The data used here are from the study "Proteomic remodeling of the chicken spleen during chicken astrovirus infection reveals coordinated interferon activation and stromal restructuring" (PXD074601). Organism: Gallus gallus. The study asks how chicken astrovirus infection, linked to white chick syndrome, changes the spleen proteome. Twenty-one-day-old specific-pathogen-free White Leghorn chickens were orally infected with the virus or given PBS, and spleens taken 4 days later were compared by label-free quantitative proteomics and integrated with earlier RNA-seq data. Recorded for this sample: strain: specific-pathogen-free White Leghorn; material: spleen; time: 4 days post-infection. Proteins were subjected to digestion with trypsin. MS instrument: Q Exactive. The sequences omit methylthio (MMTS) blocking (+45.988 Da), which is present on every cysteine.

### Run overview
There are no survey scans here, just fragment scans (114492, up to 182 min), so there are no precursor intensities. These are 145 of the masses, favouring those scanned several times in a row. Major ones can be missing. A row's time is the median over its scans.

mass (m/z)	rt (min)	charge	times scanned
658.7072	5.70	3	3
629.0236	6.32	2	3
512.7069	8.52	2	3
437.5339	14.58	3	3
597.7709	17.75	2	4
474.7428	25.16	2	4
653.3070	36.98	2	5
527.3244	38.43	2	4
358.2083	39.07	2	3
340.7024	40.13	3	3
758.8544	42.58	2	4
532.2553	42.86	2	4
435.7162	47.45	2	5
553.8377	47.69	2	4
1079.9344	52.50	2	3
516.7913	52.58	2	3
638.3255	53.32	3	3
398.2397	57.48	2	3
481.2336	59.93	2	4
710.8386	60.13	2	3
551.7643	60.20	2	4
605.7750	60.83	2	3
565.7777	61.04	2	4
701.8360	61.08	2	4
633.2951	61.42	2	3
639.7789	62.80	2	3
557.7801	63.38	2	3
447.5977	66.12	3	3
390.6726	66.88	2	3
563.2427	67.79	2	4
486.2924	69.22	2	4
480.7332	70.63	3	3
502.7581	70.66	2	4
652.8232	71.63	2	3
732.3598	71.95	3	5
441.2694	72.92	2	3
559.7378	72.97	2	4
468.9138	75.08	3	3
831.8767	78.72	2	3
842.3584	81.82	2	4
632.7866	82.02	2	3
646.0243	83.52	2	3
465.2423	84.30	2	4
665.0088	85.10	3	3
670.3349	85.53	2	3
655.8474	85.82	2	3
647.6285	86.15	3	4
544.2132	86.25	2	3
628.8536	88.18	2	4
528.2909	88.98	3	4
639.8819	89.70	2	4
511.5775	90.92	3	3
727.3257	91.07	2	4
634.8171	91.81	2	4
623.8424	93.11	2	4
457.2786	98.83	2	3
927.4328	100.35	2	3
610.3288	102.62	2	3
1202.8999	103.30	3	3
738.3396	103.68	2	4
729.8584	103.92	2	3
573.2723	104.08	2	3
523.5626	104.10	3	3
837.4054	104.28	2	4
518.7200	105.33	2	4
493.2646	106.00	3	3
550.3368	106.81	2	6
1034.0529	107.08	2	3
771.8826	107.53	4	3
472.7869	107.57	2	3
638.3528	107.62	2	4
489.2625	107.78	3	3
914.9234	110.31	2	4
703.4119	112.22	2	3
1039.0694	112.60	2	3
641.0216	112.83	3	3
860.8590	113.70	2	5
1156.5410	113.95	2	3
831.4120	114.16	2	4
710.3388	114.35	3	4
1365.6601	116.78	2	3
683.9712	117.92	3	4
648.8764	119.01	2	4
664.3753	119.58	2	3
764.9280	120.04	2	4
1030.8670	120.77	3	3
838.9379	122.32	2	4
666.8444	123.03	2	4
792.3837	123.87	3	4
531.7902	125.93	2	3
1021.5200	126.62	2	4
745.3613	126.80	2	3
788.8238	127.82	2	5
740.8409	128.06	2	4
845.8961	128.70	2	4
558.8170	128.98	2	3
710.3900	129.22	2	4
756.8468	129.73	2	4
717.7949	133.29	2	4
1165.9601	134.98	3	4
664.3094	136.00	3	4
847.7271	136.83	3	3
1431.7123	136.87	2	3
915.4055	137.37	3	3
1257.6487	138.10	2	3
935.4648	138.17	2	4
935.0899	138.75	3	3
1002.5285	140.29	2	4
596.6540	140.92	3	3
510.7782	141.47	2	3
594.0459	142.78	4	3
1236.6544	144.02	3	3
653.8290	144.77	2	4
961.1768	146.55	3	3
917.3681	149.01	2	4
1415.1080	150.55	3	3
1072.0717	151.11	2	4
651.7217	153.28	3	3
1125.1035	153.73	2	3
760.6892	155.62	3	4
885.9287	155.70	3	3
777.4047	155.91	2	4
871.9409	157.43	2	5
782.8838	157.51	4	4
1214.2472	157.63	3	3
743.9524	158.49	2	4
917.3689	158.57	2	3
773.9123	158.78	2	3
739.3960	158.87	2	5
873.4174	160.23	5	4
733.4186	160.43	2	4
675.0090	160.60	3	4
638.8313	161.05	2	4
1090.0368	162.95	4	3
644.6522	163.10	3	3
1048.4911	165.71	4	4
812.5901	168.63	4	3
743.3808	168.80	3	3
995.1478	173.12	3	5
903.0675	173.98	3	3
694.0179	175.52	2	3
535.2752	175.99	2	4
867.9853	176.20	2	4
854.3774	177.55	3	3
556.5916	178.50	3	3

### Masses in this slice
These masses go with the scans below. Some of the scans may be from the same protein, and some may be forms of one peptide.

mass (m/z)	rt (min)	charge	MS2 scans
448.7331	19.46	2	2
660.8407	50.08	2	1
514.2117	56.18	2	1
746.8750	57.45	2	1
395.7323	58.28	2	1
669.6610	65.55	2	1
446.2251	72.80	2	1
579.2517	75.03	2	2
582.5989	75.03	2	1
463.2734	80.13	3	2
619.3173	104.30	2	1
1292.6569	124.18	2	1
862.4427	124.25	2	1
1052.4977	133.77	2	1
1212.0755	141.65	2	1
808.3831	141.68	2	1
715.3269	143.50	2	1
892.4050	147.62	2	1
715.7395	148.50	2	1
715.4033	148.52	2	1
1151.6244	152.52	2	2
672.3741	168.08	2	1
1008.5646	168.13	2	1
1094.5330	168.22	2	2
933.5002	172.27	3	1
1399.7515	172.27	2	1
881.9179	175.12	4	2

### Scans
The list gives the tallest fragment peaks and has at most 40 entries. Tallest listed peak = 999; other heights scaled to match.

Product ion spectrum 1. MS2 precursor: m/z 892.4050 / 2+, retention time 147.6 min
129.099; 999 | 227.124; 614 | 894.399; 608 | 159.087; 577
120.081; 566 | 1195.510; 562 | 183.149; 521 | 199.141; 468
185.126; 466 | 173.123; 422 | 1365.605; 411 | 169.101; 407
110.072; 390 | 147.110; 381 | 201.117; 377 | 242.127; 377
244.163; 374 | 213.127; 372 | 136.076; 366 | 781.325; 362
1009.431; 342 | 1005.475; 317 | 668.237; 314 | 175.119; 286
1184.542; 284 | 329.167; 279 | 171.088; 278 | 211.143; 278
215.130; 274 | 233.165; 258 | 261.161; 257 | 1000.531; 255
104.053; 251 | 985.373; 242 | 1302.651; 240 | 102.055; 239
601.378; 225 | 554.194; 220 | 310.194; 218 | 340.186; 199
Peak annotations: 147.110 [y1 +K]; 554.194 [y4 +CEE]; 668.237 [y5 +N]; 781.325 [y6 +L]; 894.399 [y7 +I]; 1009.431 [y8 +D]; 1195.510 [y9 +W]; 1365.605 [y11 +GL]; 102.055 [imm E]
Leading candidate: TGTSAGLWDILNCEEK selected as M+1 - confident, 99%

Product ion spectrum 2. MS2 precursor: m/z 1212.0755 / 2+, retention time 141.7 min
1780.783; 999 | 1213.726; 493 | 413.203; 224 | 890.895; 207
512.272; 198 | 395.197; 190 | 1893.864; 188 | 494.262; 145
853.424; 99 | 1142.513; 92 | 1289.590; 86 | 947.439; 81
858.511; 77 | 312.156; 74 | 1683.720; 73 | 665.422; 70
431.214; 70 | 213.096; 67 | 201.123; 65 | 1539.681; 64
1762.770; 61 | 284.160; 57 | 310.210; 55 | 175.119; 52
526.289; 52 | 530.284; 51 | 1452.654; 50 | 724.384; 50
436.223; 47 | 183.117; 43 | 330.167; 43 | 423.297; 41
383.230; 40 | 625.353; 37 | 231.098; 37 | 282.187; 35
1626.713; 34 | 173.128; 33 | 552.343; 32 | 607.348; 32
Peak annotations: 175.119 [y1 +R]; 724.384 [y6]; 853.424 [y7 +E]; 1142.513 [y10 +SSD]; 1289.590 [y11 +F]; 1452.654 [y12 +Y]; 1539.681 [y13 +S]; 1626.713 [y14 +S]; 1683.720 [y15 +G]; 1780.783 [y16 +P]; 890.895 [y16²⁺]; 1893.864 [y17 +L]; 947.439 [y17²⁺]; 231.098 [b2 +ET]; 330.167 [b3 +V]; 431.214 [b4 +T]; 530.284 [b5 +V]; 1762.770 [y16-H2O]; 312.156 [b3-H2O]; 413.203 [b4-H2O]; 512.272 [b5-H2O]; 625.353 [b6-H2O]; 173.128 [internal-TV-CO]; 201.123 [internal-TV]; 310.210 [internal-VLP]
Leading candidate: ETVTVLPGSSYFSSDESFAMIR - confident, 99%

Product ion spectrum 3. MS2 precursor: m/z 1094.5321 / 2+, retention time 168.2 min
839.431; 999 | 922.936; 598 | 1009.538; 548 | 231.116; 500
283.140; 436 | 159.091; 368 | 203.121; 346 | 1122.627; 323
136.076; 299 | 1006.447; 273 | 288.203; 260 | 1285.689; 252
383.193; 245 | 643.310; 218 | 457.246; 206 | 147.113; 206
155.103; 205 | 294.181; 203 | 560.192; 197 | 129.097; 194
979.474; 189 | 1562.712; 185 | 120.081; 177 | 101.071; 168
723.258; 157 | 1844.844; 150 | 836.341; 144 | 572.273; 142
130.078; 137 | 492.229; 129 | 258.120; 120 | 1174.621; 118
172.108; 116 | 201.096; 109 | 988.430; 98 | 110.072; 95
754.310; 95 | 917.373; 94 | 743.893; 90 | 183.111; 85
Peak annotations: 147.113 [y1 +K]; 294.181 [y2 +F]; 457.246 [y3 +Y]; 572.273 [y4 +D]; 643.310 [y5 +A]; 839.431 [y7 +PV]; 1009.538 [y9 +GL]; 1122.627 [y10 +L]; 1285.689 [y11 +Y]; 922.936 [y16²⁺]; 979.474 [y17²⁺ +L]; 231.116 [b2 +VM]; 203.121 [a2]; 283.140 [internal-PGQ]; 383.193 [internal-PVAD]; 560.192 [internal-PGQCQ]; 723.258 [internal-PGQCQY]; 101.071 [imm Q]; 120.081 [imm F]; 136.076 [imm Y]
Leading candidate: VMLPGQCQYLGLPVADYFK - confident, 99%

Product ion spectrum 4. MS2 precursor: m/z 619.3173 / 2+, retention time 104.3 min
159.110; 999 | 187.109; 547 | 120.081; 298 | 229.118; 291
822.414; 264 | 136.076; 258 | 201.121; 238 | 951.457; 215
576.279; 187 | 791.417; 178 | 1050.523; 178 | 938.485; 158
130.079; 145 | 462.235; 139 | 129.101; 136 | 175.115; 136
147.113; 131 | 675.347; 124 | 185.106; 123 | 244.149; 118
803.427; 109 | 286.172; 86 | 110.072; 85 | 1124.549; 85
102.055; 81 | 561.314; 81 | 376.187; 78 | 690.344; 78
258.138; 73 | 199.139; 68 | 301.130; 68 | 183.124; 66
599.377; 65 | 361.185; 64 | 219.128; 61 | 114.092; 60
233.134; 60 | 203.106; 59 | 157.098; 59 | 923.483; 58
Peak annotations: 147.113 [y1 +K]; 462.235 [y3 +WE]; 576.279 [y4 +N]; 675.347 [y5 +V]; 822.414 [y6 +F]; 951.457 [y7 +E]; 1050.523 [y8 +V]; 187.109 [b2 +SV]; 229.118 [internal-VE]; 301.130 [internal-NW]; 361.185 [internal-FVN]; 376.187 [internal-VEF]; 102.055 [imm E]; 120.081 [imm F]
Leading candidate: SVVEFVNWEK selected as M+1 - confident, 99%

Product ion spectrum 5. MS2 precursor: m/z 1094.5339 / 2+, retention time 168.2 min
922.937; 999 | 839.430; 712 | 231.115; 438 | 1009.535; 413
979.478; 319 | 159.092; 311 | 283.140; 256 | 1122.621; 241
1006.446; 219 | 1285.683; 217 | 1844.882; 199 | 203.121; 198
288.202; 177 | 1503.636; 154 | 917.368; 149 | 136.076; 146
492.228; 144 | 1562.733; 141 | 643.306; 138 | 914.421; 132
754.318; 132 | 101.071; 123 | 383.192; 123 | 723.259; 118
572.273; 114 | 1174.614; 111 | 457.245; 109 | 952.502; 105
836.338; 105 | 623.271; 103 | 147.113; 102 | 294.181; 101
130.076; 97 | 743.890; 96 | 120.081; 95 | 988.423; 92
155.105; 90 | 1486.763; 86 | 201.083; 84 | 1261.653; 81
The same precursor as scan 3 and at about the same time. Recurring here: scan 3's y4, y5, y7, y9, y10, y11, y16²⁺ and y17²⁺.
Peak annotations: 147.113 [y1 +K]; 294.181 [y2 +F]; 457.245 [y3 +Y]; 572.273 [y4 +D]; 643.306 [y5 +A]; 839.430 [y7 +PV]; 952.502 [y8 +L]; 1009.535 [y9 +G]; 1122.621 [y10 +L]; 1285.683 [y11 +Y]; 1562.733 [y13 +CQ]; 1844.882 [y16 +PGQ]; 922.937 [y16²⁺]; 979.478 [y17²⁺ +L]; 231.115 [b2 +VM]; 914.421 [y16-NH3²⁺]; 203.121 [a2]; 283.140 [internal-PGQ]; 383.192 [internal-PVAD]; 723.259 [internal-PGQCQY]; 101.071 [imm Q]; 120.081 [imm F]; 136.076 [imm Y]
Leading candidate: VMLPGQCQYLGLPVADYFK - confident, 99%

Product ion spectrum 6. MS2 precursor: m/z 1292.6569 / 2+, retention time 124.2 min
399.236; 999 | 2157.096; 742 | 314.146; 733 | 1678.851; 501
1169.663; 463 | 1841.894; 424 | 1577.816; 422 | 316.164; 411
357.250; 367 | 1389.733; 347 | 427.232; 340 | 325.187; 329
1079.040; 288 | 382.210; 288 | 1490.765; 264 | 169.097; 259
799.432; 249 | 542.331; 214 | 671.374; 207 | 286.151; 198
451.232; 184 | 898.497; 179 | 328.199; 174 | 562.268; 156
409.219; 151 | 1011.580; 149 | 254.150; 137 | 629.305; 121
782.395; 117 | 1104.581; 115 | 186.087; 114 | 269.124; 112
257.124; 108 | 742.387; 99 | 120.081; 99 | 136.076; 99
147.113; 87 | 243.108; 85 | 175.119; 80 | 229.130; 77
Peak annotations: 147.113 [y1 +K]; 357.250 [y3 +PI]; 542.331 [y6 +GGA]; 671.374 [y7 +E]; 799.432 [y8 +Q]; 898.497 [y9 +V]; 1011.580 [y10 +L]; 1169.663 [y12 +GT]; 1389.733 [y14 +GY]; 1490.765 [y15 +T]; 1577.816 [y16 +S]; 1678.851 [y17 +T]; 2157.096 [y21]; 1079.040 [y21²⁺]; 186.087 [b3 +AGG]; 257.124 [b4 +A]; 314.146 [b5 +G]; 427.232 [b6 +I]; 742.387 [b9 +PAF]; 782.395 [y8-NH3]; 409.219 [b6-H2O]; 229.130 [a4]; 286.151 [a5]; 399.236 [a6]; 169.097 [internal-PA]; 243.108 [internal-GGAG]; 316.164 [internal-PAF]; 120.081 [imm F]; 136.076 [imm Y]
Leading candidate: AGGAGIPAFYTSTGYGTLVQEGGAPIK selected as M+1 - confident, 99%

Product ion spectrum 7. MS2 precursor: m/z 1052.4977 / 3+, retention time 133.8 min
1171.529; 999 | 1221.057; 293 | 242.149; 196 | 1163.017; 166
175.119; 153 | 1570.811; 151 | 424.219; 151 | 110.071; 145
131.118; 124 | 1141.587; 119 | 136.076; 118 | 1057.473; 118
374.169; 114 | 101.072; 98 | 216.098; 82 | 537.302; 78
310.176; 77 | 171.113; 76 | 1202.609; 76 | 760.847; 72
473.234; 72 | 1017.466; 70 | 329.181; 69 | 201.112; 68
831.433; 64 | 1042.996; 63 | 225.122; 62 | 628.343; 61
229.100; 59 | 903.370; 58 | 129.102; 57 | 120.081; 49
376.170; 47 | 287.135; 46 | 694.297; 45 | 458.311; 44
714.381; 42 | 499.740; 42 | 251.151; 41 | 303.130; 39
Peak annotations: 310.176 [y2 +YK]; 424.219 [y3 +N]; 537.302 [y4 +I]; 1141.587 [y9]; 1057.473 [y17²⁺]; 1171.529 [y19²⁺ +PM]; 1221.057 [y20²⁺ +V]; 242.149 [b2 +LQ]; 329.181 [b3 +S]; 714.381 [b7]; 129.102 [y1-H2O]; 1163.017 [y19-NH3²⁺]; 225.122 [b2-NH3]; 171.113 [internal-AV]; 216.098 [internal-QS]; 229.100 [internal-PM]; 287.135 [internal-SQA]; 303.130 [internal-QSS]; 374.169 [internal-SSQA]; 376.170 [internal-PMF]; 694.297 [internal-PMFGFN]; 101.072 [imm Q]; 120.081 [imm F]; 136.076 [imm Y]
Leading candidate: LQSSQAVVPMFGFNNYDDDRYAVINYK selected as M+1 - leaning, 80% / LQSSQ[Deamidated]AVVPMFGFNNYDDDRYAVINYK - doubtful, 10%
A deamidated peptide is hard to tell from a heavier isotope of the unmodified one.

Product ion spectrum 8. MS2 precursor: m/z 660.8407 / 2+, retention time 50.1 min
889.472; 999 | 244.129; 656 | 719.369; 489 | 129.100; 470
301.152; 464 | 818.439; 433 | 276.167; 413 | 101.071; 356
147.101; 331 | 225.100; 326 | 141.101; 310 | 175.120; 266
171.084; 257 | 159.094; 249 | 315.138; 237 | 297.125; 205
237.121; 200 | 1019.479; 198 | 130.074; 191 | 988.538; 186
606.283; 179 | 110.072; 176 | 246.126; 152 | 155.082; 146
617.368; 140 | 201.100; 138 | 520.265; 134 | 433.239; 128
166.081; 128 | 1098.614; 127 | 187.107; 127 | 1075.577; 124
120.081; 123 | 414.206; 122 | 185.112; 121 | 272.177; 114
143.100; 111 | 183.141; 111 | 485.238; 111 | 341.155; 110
Peak annotations: 175.120 [y1 +R]; 606.283 [y5]; 244.129 [b2 +KD]; 301.152 [b3 +G]; 101.071 [imm Q]
Leading candidate: KDGTLISTQDSR - doubtful, 30%

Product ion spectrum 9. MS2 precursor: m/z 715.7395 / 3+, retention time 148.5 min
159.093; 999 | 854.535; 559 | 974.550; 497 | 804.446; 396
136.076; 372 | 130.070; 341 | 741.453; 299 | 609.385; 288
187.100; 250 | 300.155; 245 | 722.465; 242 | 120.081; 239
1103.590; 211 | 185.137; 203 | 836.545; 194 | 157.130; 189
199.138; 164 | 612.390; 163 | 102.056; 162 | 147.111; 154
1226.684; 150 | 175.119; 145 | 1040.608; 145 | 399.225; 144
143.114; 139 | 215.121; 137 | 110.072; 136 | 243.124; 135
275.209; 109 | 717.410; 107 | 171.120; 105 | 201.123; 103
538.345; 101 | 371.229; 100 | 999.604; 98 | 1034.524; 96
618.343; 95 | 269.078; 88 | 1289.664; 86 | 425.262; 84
Peak annotations: 147.111 [y1 +K]; 275.209 [y2 +K]; 618.343 [y5 +DDI]; 717.410 [y6 +V]; 804.446 [y7 +S]; 974.550 [y9 +GL]; 1103.590 [y10 +E]; 1289.664 [y11 +W]; 741.453 [b7]; 371.229 [b7²⁺]; 854.535 [b8 +I]; 1040.608 [b9 +W]; 1226.684 [b11 +EG]; 201.123 [internal-LS]; 300.155 [internal-EGL]; 102.056 [imm E]; 159.093 [imm W]
Leading candidate: KGLTLVEIWEGLSVDDIKK selected as M+2 - confident, 99%

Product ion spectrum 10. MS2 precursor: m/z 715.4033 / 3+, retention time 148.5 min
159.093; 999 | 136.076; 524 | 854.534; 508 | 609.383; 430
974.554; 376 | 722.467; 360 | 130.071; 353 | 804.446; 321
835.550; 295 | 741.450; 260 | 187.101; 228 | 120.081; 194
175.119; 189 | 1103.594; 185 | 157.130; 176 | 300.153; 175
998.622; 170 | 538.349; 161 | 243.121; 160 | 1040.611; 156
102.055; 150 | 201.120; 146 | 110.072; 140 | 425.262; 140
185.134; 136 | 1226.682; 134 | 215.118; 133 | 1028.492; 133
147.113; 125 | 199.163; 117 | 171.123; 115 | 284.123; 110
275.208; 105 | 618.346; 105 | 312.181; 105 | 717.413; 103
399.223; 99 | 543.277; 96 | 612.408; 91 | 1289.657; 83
Peak annotations: 147.113 [y1 +K]; 275.208 [y2 +K]; 618.346 [y5 +DDI]; 717.413 [y6 +V]; 804.446 [y7 +S]; 974.554 [y9 +GL]; 1103.594 [y10 +E]; 612.408 [b6]; 741.450 [b7 +E]; 854.534 [b8 +I]; 1040.611 [b9 +W]; 1226.682 [b11 +EG]; 300.153 [internal-EGL]; 102.055 [imm E]; 159.093 [imm W]
Leading candidate: KGLTLVEIWEGLSVDDIKK selected as M+1 - confident, 99%

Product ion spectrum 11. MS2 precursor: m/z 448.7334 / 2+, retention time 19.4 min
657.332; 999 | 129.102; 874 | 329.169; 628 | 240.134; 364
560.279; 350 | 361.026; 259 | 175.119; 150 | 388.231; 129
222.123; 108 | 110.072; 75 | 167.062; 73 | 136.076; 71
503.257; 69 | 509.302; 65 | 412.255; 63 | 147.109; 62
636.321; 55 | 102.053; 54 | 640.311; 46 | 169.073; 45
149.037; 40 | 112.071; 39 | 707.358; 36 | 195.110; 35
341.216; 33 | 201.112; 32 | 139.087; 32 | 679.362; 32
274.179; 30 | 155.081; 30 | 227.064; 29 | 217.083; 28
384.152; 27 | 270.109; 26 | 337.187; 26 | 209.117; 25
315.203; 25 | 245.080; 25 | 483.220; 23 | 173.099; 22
Peak annotations: 175.119 [y1 +R]; 388.231 [y3 +NV]; 503.257 [y4 +D]; 560.279 [y5 +G]; 657.332 [y6 +P]; 329.169 [y6²⁺]; 240.134 [b2 +[Gln->pyro-Glu]-QK]; 337.187 [b3 +P]; 640.311 [y6-NH3]; 222.123 [b2-H2O]; 155.081 [internal-PG]; 270.109 [internal-PGD]; 384.152 [internal-PGDN]; 483.220 [internal-PGDNV]
Leading candidate: [Gln->pyro-Glu]-QKPGDNVR - confident, 99%

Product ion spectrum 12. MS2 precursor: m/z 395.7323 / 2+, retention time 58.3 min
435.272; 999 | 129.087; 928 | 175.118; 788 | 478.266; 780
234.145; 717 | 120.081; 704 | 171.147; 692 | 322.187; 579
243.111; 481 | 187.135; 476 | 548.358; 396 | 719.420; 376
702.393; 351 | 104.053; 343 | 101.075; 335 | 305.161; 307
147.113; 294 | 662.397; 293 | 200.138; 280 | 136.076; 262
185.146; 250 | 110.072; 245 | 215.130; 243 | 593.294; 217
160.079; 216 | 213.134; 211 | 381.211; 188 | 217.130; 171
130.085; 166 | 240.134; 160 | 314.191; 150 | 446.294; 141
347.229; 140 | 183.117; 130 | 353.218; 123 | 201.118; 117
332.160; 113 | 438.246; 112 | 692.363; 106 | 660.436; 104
Peak annotations: 175.118 [y1 +R]; 322.187 [y2 +F]; 435.272 [y3 +I]; 548.358 [y4 +I]; 662.397 [y5 +N]; 719.420 [y6 +G]; 243.111 [b3 +AGN]; 305.161 [y2-NH3]; 702.393 [y6-NH3]; 120.081 [imm F]
Leading candidate: AGNIIFR - confident, 99%
Further peaks fit a co-eluting peptide: VVDPFSK/2 at m/z 396.22, with 147.113 [y1]; 234.145 [y2]; 381.211 [y3]; 478.266 [y4]; 593.294 [y5]; 692.363 [y6]

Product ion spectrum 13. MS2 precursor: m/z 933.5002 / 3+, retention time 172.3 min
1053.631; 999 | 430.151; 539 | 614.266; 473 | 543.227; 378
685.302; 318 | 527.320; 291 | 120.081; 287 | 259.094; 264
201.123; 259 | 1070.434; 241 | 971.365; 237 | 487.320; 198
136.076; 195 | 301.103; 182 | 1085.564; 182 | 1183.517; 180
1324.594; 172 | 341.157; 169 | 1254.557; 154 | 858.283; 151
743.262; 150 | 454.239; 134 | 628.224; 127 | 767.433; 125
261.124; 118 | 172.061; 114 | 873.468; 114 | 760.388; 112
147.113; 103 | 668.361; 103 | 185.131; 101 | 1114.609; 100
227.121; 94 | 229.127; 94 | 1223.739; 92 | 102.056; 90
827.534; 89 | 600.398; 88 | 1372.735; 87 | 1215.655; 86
Peak annotations: 147.113 [y1 +K]; 487.320 [y5]; 827.534 [y8 +NLI]; 1053.631 [y10 +PE]; 527.320 [y10²⁺]; 1223.739 [y12 +GI]; 1372.735 [y13 +C]; 201.123 [a2]; 102.056 [imm E]; 120.081 [imm F]
Leading candidate: DIPN[Deamidated]GATILVGGFGLCGIPENLIGGLLK - fairly confident, 85%

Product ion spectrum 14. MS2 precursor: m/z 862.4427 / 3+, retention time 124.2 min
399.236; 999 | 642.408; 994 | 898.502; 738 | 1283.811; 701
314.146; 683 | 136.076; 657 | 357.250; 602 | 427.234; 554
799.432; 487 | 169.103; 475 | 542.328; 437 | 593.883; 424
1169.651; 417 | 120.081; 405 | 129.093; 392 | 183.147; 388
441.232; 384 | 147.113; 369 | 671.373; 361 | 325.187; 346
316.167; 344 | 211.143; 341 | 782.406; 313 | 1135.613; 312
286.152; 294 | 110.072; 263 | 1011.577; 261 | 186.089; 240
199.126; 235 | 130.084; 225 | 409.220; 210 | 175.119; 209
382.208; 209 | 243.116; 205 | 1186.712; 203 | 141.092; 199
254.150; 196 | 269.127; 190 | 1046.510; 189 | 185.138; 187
Peak annotations: 147.113 [y1 +K]; 357.250 [y3 +PI]; 542.328 [y6 +GGA]; 671.373 [y7 +E]; 799.432 [y8 +Q]; 898.502 [y9 +V]; 1011.577 [y10 +L]; 1169.651 [y12 +GT]; 186.089 [b3 +AGG]; 314.146 [b5 +AG]; 427.234 [b6 +I]; 130.084 [y1-NH3]; 782.406 [y8-NH3]; 409.220 [b6-H2O]; 286.152 [a5]; 399.236 [a6]; 183.147 [internal-IP-CO]; 211.143 [internal-IP]; 316.167 [internal-PAF]; 120.081 [imm F]; 136.076 [imm Y]
Leading candidate: AGGAGIPAFYTSTGYGTLVQEGGAPIK selected as M+2 - fairly confident, 90%

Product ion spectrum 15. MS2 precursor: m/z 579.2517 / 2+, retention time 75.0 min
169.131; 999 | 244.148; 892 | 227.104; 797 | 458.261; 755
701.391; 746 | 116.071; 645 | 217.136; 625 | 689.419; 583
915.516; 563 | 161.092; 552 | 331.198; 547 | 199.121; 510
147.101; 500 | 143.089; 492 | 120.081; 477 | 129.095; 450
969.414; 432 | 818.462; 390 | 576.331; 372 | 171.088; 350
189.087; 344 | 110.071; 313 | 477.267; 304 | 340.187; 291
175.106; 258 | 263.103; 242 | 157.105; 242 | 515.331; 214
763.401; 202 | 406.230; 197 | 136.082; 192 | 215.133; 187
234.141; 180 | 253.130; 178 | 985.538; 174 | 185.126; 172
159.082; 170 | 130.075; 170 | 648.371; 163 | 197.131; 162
Peak annotations: 331.198 [y3 +SPK]; 648.371 [y6 +FAV]; 763.401 [y7 +D]; 969.414 [y9 +GC]; 189.087 [b2 +ST]; 161.092 [a2]; 120.081 [imm F]
Leading candidate: STGCDFAVSPK - fairly confident, 90%

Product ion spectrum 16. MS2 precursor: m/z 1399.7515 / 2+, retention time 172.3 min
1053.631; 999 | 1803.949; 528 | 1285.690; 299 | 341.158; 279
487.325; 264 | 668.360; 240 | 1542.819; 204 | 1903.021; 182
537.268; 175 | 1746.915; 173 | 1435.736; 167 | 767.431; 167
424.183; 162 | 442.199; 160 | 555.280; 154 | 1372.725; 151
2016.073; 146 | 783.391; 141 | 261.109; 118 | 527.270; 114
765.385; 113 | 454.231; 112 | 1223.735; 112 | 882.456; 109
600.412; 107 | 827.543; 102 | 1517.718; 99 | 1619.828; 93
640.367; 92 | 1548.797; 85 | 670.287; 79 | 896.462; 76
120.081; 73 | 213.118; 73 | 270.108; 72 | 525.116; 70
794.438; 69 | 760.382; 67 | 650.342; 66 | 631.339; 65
The same neutral mass as scan 13, in a different charge state and at about the same time. Shared peaks include that scan's y5, y8, y10, y12 and y13.
Peak annotations: 487.325 [y5]; 600.412 [y6 +I]; 827.543 [y8 +NL]; 1053.631 [y10 +PE]; 1223.735 [y12 +GI]; 1372.725 [y13 +C]; 1542.819 [y15 +GL]; 1746.915 [y17 +GF]; 1803.949 [y18 +G]; 1903.021 [y19 +V]; 2016.073 [y20 +L]; 1285.690 [y26²⁺]; 783.391 [b8]; 896.462 [b9 +L]; 765.385 [b8-H2O]; 270.108 [internal-PN[Deamidated]G]; 454.231 [internal-IPEN]; 555.280 [internal-PN[Deamidated]GATI]; 120.081 [imm F]
Leading candidate: DIPN[Deamidated]GATILVGGFGLCGIPENLIGGLLK - fairly confident, 90%

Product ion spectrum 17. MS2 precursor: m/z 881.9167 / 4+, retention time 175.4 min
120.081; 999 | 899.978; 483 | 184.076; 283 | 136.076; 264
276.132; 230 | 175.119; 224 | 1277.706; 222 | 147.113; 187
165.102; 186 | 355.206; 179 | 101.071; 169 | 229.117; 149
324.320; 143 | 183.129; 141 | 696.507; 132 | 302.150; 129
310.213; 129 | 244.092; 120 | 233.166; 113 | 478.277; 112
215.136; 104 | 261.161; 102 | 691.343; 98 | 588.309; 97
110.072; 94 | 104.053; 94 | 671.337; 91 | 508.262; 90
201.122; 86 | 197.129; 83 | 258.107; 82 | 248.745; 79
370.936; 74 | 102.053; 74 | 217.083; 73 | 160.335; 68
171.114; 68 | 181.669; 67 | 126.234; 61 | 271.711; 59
Peak annotations: none
Leading candidate: no peptide assigned

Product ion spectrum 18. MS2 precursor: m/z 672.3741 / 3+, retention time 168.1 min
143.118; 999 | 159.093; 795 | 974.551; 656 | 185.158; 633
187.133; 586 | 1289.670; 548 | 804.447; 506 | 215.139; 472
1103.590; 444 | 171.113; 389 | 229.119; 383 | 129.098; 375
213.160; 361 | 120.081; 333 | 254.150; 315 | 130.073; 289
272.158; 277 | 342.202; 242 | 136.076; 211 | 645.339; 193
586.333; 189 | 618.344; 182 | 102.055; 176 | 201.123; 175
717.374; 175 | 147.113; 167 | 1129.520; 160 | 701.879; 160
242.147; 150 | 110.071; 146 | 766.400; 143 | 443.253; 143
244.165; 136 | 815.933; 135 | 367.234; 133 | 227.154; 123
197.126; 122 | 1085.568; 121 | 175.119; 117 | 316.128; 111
Peak annotations: 147.113 [y1 +K]; 618.344 [y5]; 804.447 [y7 +SV]; 974.551 [y9 +GL]; 1103.590 [y10 +E]; 1289.670 [y11 +W]; 645.339 [y11²⁺]; 701.879 [y12²⁺ +I]; 766.400 [y13²⁺ +E]; 815.933 [y14²⁺ +V]; 171.113 [b2 +GL]; 272.158 [b3 +T]; 1085.568 [y10-H2O]; 254.150 [b3-H2O]; 367.234 [b4-H2O]; 143.118 [a2]; 244.165 [a3]; 201.123 [internal-LS]; 213.160 [internal-LV]; 215.139 [internal-LT]; 229.119 [internal-VE]; 316.128 [internal-WE]; 342.202 [internal-LVE]; 102.055 [imm E]; 159.093 [imm W]
Leading candidate: GLTLVEIWEGLSVDDIKK - confident, 99%

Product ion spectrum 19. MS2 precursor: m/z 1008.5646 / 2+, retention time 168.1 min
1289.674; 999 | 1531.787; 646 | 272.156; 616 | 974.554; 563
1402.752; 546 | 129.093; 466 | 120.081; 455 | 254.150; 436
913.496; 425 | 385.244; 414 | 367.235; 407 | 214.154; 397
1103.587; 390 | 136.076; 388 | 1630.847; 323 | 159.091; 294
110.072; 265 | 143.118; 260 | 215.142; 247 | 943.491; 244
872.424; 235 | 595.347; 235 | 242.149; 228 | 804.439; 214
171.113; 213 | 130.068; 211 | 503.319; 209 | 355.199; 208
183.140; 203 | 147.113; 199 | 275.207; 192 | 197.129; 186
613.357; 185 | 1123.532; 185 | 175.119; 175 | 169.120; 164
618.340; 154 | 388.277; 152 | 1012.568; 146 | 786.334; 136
Peak annotations: 147.113 [y1 +K]; 275.207 [y2 +K]; 503.319 [y4 +DI]; 618.340 [y5 +D]; 804.439 [y7 +SV]; 974.554 [y9 +GL]; 1103.587 [y10 +E]; 1289.674 [y11 +W]; 1402.752 [y12 +I]; 1531.787 [y13 +E]; 1630.847 [y14 +V]; 171.113 [b2 +GL]; 272.156 [b3 +T]; 385.244 [b4 +L]; 613.357 [b6 +VE]; 254.150 [b3-H2O]; 367.235 [b4-H2O]; 595.347 [b6-H2O]; 143.118 [a2]; 159.091 [imm W]
Leading candidate: GLTLVEIWEGLSVDDIKK selected as M+1 - fairly confident, 90%

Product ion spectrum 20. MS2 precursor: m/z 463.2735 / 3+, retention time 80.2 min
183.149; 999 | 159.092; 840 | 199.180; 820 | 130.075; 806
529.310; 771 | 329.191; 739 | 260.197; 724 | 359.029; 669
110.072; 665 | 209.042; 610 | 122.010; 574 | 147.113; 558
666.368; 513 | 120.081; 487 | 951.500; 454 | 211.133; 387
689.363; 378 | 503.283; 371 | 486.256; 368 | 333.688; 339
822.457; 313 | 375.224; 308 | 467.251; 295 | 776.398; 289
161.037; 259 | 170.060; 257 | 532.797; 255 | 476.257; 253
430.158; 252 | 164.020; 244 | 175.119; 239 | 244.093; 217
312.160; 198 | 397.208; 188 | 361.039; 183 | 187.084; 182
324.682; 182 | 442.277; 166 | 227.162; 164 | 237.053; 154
Peak annotations: 175.119 [y1 +R]; 442.277 [y4 +PLG]; 476.257 [b4]; 312.160 [b5²⁺ +F]; 120.081 [imm F]
Leading candidate: [Acetyl]-AAYKFLLPPLGR - doubtful, 30%
Further peaks fit a co-eluting peptide: CSWQDLK/2 at m/z 463.20, with 147.113 [y1]; 260.197 [y2]; 375.224 [y3]; 503.283 [y4]; 689.363 [y5]; 776.398 [y6]

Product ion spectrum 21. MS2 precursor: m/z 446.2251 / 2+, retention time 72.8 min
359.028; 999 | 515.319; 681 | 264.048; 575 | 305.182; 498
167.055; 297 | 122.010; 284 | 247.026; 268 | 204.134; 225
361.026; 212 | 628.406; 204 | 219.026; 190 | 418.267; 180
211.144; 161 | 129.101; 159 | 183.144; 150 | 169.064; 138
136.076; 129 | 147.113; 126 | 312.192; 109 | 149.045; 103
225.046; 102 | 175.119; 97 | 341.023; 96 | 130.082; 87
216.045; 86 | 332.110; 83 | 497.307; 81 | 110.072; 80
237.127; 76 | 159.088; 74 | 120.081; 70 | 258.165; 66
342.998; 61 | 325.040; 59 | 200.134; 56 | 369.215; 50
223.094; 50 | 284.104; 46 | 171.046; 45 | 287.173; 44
Peak annotations: 147.113 [y1 +K]; 204.134 [y2 +G]; 305.182 [y3 +T]; 418.267 [y4 +L]; 515.319 [y5 +P]; 258.165 [y5²⁺]; 628.406 [y6 +L]; 264.048 [b2 +CN]; 129.101 [y1-H2O]; 287.173 [y3-H2O]; 497.307 [y5-H2O]; 122.010 [a1]; 211.144 [internal-LP]; 312.192 [internal-PLT]; 369.215 [internal-PLTG]
Leading candidate: CNLPLTGK - confident, 99%

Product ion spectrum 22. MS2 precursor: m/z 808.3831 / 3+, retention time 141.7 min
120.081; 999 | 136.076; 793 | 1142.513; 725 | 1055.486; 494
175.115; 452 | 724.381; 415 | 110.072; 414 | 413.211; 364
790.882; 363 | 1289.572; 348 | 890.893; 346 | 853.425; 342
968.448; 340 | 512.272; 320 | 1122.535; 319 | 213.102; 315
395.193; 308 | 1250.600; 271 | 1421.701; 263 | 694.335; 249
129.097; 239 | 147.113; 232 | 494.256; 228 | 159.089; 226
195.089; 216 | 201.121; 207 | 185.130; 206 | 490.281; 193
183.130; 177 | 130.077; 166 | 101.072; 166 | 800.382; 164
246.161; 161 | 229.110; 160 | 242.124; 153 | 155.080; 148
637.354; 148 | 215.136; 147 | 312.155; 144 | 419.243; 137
Same neutral mass as scan 2, at another charge and at about the same time. Shared peaks include scan 2's y6, y7, y10, y11 and y16²⁺.
Peak annotations: 419.243 [y3 +MIR]; 490.281 [y4 +A]; 637.354 [y5 +F]; 724.381 [y6 +S]; 853.425 [y7 +E]; 968.448 [y8 +D]; 1055.486 [y9 +S]; 1142.513 [y10 +S]; 1289.572 [y11 +F]; 890.893 [y16²⁺]; 312.155 [b3-H2O]; 512.272 [b5-H2O]; 155.080 [internal-PG]; 120.081 [imm F]; 136.076 [imm Y]
Leading candidate: ETVTVLPGSSYFSSDESFAMIR - fairly confident, 90%

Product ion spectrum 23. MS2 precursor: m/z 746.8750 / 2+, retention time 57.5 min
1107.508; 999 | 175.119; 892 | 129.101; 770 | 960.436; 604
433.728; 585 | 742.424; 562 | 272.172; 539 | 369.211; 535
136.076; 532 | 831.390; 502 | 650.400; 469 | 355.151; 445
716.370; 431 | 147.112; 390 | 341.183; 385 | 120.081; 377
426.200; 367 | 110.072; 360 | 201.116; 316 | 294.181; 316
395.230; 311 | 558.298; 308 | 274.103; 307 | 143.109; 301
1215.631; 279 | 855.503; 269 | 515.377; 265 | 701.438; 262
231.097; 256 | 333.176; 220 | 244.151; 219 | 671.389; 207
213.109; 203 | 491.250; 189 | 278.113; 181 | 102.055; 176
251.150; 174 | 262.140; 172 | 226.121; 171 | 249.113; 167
Peak annotations: 175.119 [y1 +R]; 272.172 [y2 +P]; 558.298 [y5 +ASQ]; 671.389 [y6 +I]; 742.424 [y7 +A]; 855.503 [y8 +I]; 1215.631 [y12]; 278.113 [b2 +YN]; 274.103 [internal-DGT]; 136.076 [imm Y]
Leading candidate: YNSDGTIAIASQPR - confident, 99%

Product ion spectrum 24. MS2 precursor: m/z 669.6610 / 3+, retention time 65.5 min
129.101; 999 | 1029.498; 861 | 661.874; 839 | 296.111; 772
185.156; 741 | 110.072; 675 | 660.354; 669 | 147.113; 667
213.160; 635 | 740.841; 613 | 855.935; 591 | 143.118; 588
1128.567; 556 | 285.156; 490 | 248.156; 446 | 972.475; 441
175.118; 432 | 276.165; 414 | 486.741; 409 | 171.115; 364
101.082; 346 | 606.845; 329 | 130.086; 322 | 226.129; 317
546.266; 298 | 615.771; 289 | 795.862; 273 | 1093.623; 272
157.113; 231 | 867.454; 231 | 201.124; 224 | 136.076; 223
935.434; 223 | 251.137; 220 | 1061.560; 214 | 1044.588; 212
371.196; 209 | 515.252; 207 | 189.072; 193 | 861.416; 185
Peak annotations: 147.113 [y1 +K]; 296.111 [y2 +C]; 615.771 [y11²⁺]; 740.841 [y13²⁺ +HI]; 861.416 [y15²⁺ +LQ]; 171.115 [b2 +GL]; 285.156 [b3 +N]; 855.935 [b16²⁺]; 129.101 [y1-H2O]; 130.086 [y1-NH3]; 795.862 [y14-H2O²⁺]; 143.118 [a2]; 110.072 [imm H]
Leading candidate: GLNLQHIGRPHSGIDDCK selected as M+1 - fairly confident, 90%

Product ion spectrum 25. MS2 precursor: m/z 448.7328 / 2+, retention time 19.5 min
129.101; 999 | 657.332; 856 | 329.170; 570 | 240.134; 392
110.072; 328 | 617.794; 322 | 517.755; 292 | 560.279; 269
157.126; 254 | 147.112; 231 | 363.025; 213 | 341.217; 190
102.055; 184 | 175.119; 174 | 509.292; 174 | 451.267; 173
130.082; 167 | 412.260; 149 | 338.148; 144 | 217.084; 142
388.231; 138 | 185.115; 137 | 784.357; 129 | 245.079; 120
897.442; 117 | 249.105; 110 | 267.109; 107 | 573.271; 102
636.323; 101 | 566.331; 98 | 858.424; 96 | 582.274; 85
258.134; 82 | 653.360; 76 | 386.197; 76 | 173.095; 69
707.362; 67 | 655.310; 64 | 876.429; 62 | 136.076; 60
Same precursor as scan 11 and at about the same time. The peaks in common include scan 11's b2, y1, y3, y5, y6 and y6²⁺.
Peak annotations: 175.119 [y1 +R]; 388.231 [y3 +NV]; 560.279 [y5 +GD]; 657.332 [y6 +P]; 329.170 [y6²⁺]; 240.134 [b2 +[Gln->pyro-Glu]-QK]
Leading candidate: [Gln->pyro-Glu]-QKPGDNVR - confident, 98%

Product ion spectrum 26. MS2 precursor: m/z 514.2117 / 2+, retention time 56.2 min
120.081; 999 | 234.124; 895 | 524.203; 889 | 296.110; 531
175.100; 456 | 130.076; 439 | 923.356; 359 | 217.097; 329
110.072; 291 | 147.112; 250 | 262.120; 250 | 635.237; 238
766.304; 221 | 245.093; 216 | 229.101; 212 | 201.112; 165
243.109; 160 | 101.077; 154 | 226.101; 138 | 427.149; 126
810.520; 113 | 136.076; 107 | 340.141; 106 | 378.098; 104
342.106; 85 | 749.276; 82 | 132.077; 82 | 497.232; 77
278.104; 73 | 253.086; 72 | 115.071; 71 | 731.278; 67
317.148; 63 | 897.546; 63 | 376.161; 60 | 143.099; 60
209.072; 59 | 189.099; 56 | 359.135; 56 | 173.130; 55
Peak annotations: 147.112 [y1 +K]; 296.110 [y2 +C]; 427.149 [y3 +M]; 524.203 [y4 +P]; 766.304 [y6 +NQ]; 262.120 [b2 +NF]; 376.161 [b3 +N]; 635.237 [y5-NH3]; 749.276 [y6-NH3]; 245.093 [b2-NH3]; 359.135 [b3-NH3]; 234.124 [a2]; 229.101 [internal-PM]; 243.109 [internal-NQ]; 378.098 [internal-PMC]; 120.081 [imm F]
Leading candidate: NFNQPMCK - confident, 99%

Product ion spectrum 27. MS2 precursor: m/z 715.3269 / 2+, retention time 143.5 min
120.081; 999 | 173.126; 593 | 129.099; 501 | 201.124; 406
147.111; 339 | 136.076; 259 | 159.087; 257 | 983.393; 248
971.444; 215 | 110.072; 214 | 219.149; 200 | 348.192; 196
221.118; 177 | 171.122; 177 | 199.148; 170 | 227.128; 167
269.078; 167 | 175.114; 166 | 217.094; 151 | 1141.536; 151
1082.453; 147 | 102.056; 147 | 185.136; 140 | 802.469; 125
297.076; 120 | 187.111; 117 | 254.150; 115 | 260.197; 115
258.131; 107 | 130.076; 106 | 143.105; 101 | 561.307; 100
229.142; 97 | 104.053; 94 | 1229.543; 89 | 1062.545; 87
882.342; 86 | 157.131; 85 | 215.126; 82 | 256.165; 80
Peak annotations: 147.111 [y1 +K]; 260.197 [y2 +L]; 561.307 [y4 +WD]; 882.342 [y7 +CGD]; 983.393 [y8 +T]; 1082.453 [y9 +V]; 1229.543 [y10 +F]; 201.124 [b2 +SI]; 348.192 [b3 +F]; 173.126 [a2]; 120.081 [imm F]
Leading candidate: SIFVTCGDWDLK - confident, 99%

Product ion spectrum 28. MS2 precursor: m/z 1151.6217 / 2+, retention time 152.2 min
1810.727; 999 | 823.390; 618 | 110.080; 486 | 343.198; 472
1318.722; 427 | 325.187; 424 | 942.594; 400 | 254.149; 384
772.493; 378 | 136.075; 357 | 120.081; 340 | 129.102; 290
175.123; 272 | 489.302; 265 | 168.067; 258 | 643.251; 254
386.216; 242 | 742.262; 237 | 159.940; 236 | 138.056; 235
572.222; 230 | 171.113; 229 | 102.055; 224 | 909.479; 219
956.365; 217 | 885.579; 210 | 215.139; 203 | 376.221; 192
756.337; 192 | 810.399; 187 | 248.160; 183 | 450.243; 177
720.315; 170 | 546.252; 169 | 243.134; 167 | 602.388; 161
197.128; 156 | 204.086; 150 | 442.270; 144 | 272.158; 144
Peak annotations: 248.160 [y2 +TK]; 376.221 [y3 +Q]; 489.302 [y4 +L]; 602.388 [y5 +L]; 772.493 [y7 +GL]; 885.579 [y8 +L]; 942.594 [y9 +G]; 1318.722 [y12 +DNF]; 171.113 [b2 +GI]; 272.158 [b3 +T]; 343.198 [b4 +A]; 442.270 [b5 +V]; 129.102 [y1-H2O]; 254.149 [b3-H2O]; 325.187 [b4-H2O]; 810.399 [b9-H2O]; 197.128 [internal-IT-H2O]; 215.139 [internal-IT]; 120.081 [imm F]
Leading candidate: GITAVSNNAGVDNFGLGLLLQTK - confident, 99%

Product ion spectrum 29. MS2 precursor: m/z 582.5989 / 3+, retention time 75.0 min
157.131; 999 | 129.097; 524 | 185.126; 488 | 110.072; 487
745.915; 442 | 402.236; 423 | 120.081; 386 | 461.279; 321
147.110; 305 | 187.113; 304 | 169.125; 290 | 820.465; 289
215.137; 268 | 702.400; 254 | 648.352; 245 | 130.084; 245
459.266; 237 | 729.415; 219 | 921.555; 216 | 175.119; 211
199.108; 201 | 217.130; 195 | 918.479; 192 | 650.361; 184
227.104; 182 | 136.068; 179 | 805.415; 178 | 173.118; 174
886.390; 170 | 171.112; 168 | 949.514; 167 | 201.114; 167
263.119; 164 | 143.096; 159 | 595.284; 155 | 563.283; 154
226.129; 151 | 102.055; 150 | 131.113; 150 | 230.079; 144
Peak annotations: 886.390 [y7]; 185.126 [b2 +AI]; 130.084 [y1-NH3]; 157.131 [a2]; 230.079 [internal-GGD]; 102.055 [imm E]; 110.072 [imm H]
Leading candidate: AIGGDLACIHSEEEQK - tentative, 45%

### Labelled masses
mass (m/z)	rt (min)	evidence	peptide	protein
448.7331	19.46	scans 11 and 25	[Gln->pyro-Glu]-QKPGDNVR	OXCT1
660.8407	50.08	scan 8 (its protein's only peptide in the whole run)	KDGTLISTQDSR (only a guess)	ROBO1, if the peptide is right (rests on one peptide)
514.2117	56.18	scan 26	NFNQPMCK	OXCT1
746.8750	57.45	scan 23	YNSDGTIAIASQPR	OXCT1
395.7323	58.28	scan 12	AGNIIFR	OXCT1
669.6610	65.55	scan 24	GLNLQHIGRPHSGIDDCK selected as M+1	ERI3
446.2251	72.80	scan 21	CNLPLTGK	OXCT1
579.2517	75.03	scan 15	STGCDFAVSPK	OXCT1
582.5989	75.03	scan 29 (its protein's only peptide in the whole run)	AIGGDLACIHSEEEQK (only a guess)	MMR1L4, if the peptide is right (rests on one peptide)
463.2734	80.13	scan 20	[Acetyl]-AAYKFLLPPLGR (only a guess)	OXCT1, if the peptide is right
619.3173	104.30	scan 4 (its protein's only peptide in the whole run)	SVVEFVNWEK selected as M+1	MMR1L4 (rests on one peptide)
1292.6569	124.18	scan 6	AGGAGIPAFYTSTGYGTLVQEGGAPIK selected as M+1	OXCT1
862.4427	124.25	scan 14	AGGAGIPAFYTSTGYGTLVQEGGAPIK selected as M+2	OXCT1
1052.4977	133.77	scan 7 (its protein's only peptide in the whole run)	LQSSQAVVPMFGFNNYDDDRYAVINYK selected as M+1 (uncertain)	MMR1L4 (rests on one peptide)
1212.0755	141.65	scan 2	ETVTVLPGSSYFSSDESFAMIR	OXCT1
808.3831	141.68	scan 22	ETVTVLPGSSYFSSDESFAMIR	OXCT1
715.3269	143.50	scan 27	SIFVTCGDWDLK	ERI3
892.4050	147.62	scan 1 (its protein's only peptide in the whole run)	TGTSAGLWDILNCEEK selected as M+1	MMR1L4 (rests on one peptide)
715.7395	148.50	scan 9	KGLTLVEIWEGLSVDDIKK selected as M+2	OXCT1
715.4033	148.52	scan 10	KGLTLVEIWEGLSVDDIKK selected as M+1	OXCT1
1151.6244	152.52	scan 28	GITAVSNNAGVDNFGLGLLLQTK	OXCT1
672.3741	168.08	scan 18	GLTLVEIWEGLSVDDIKK	OXCT1
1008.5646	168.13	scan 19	GLTLVEIWEGLSVDDIKK selected as M+1	OXCT1
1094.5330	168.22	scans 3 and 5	VMLPGQCQYLGLPVADYFK	ERI3
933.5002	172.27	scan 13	DIPN[Deamidated]GATILVGGFGLCGIPENLIGGLLK	OXCT1
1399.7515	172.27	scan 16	DIPN[Deamidated]GATILVGGFGLCGIPENLIGGLLK	OXCT1
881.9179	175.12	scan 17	unassigned	-

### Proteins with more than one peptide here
- Scans 1, 4 and 7: 3 peptides of Macrophage mannose receptor 1 (MMR1L4, A0A8V0XKK8). These scans cover residues 605-620, 1078-1104 and 1306-1315 of its 1448 residues. Scan 29 may belong here too.
- Scans 2, 6, 9, 10, 11, 12, 13, 14, 15, 16, 18, 19, 21, 22, 23, 25, 26 and 28: 12 peptides of Succinyl-CoA:3-ketoacid-coenzyme A transferase (OXCT1, Q5F3M8). These scans cover residues 52-79, 84-106, 147-187, 218-224, 229-236, 294-301, 368-389, 455-462 and 481-510 of its 517 residues. Scan 20 may belong here too.
- Scans 3, 5, 24 and 27: 3 peptides of ERI1 exoribonuclease 3 (ERI3, A0A8V1A8I2). These scans cover residues 161-191 and 218-235 of its 258 residues.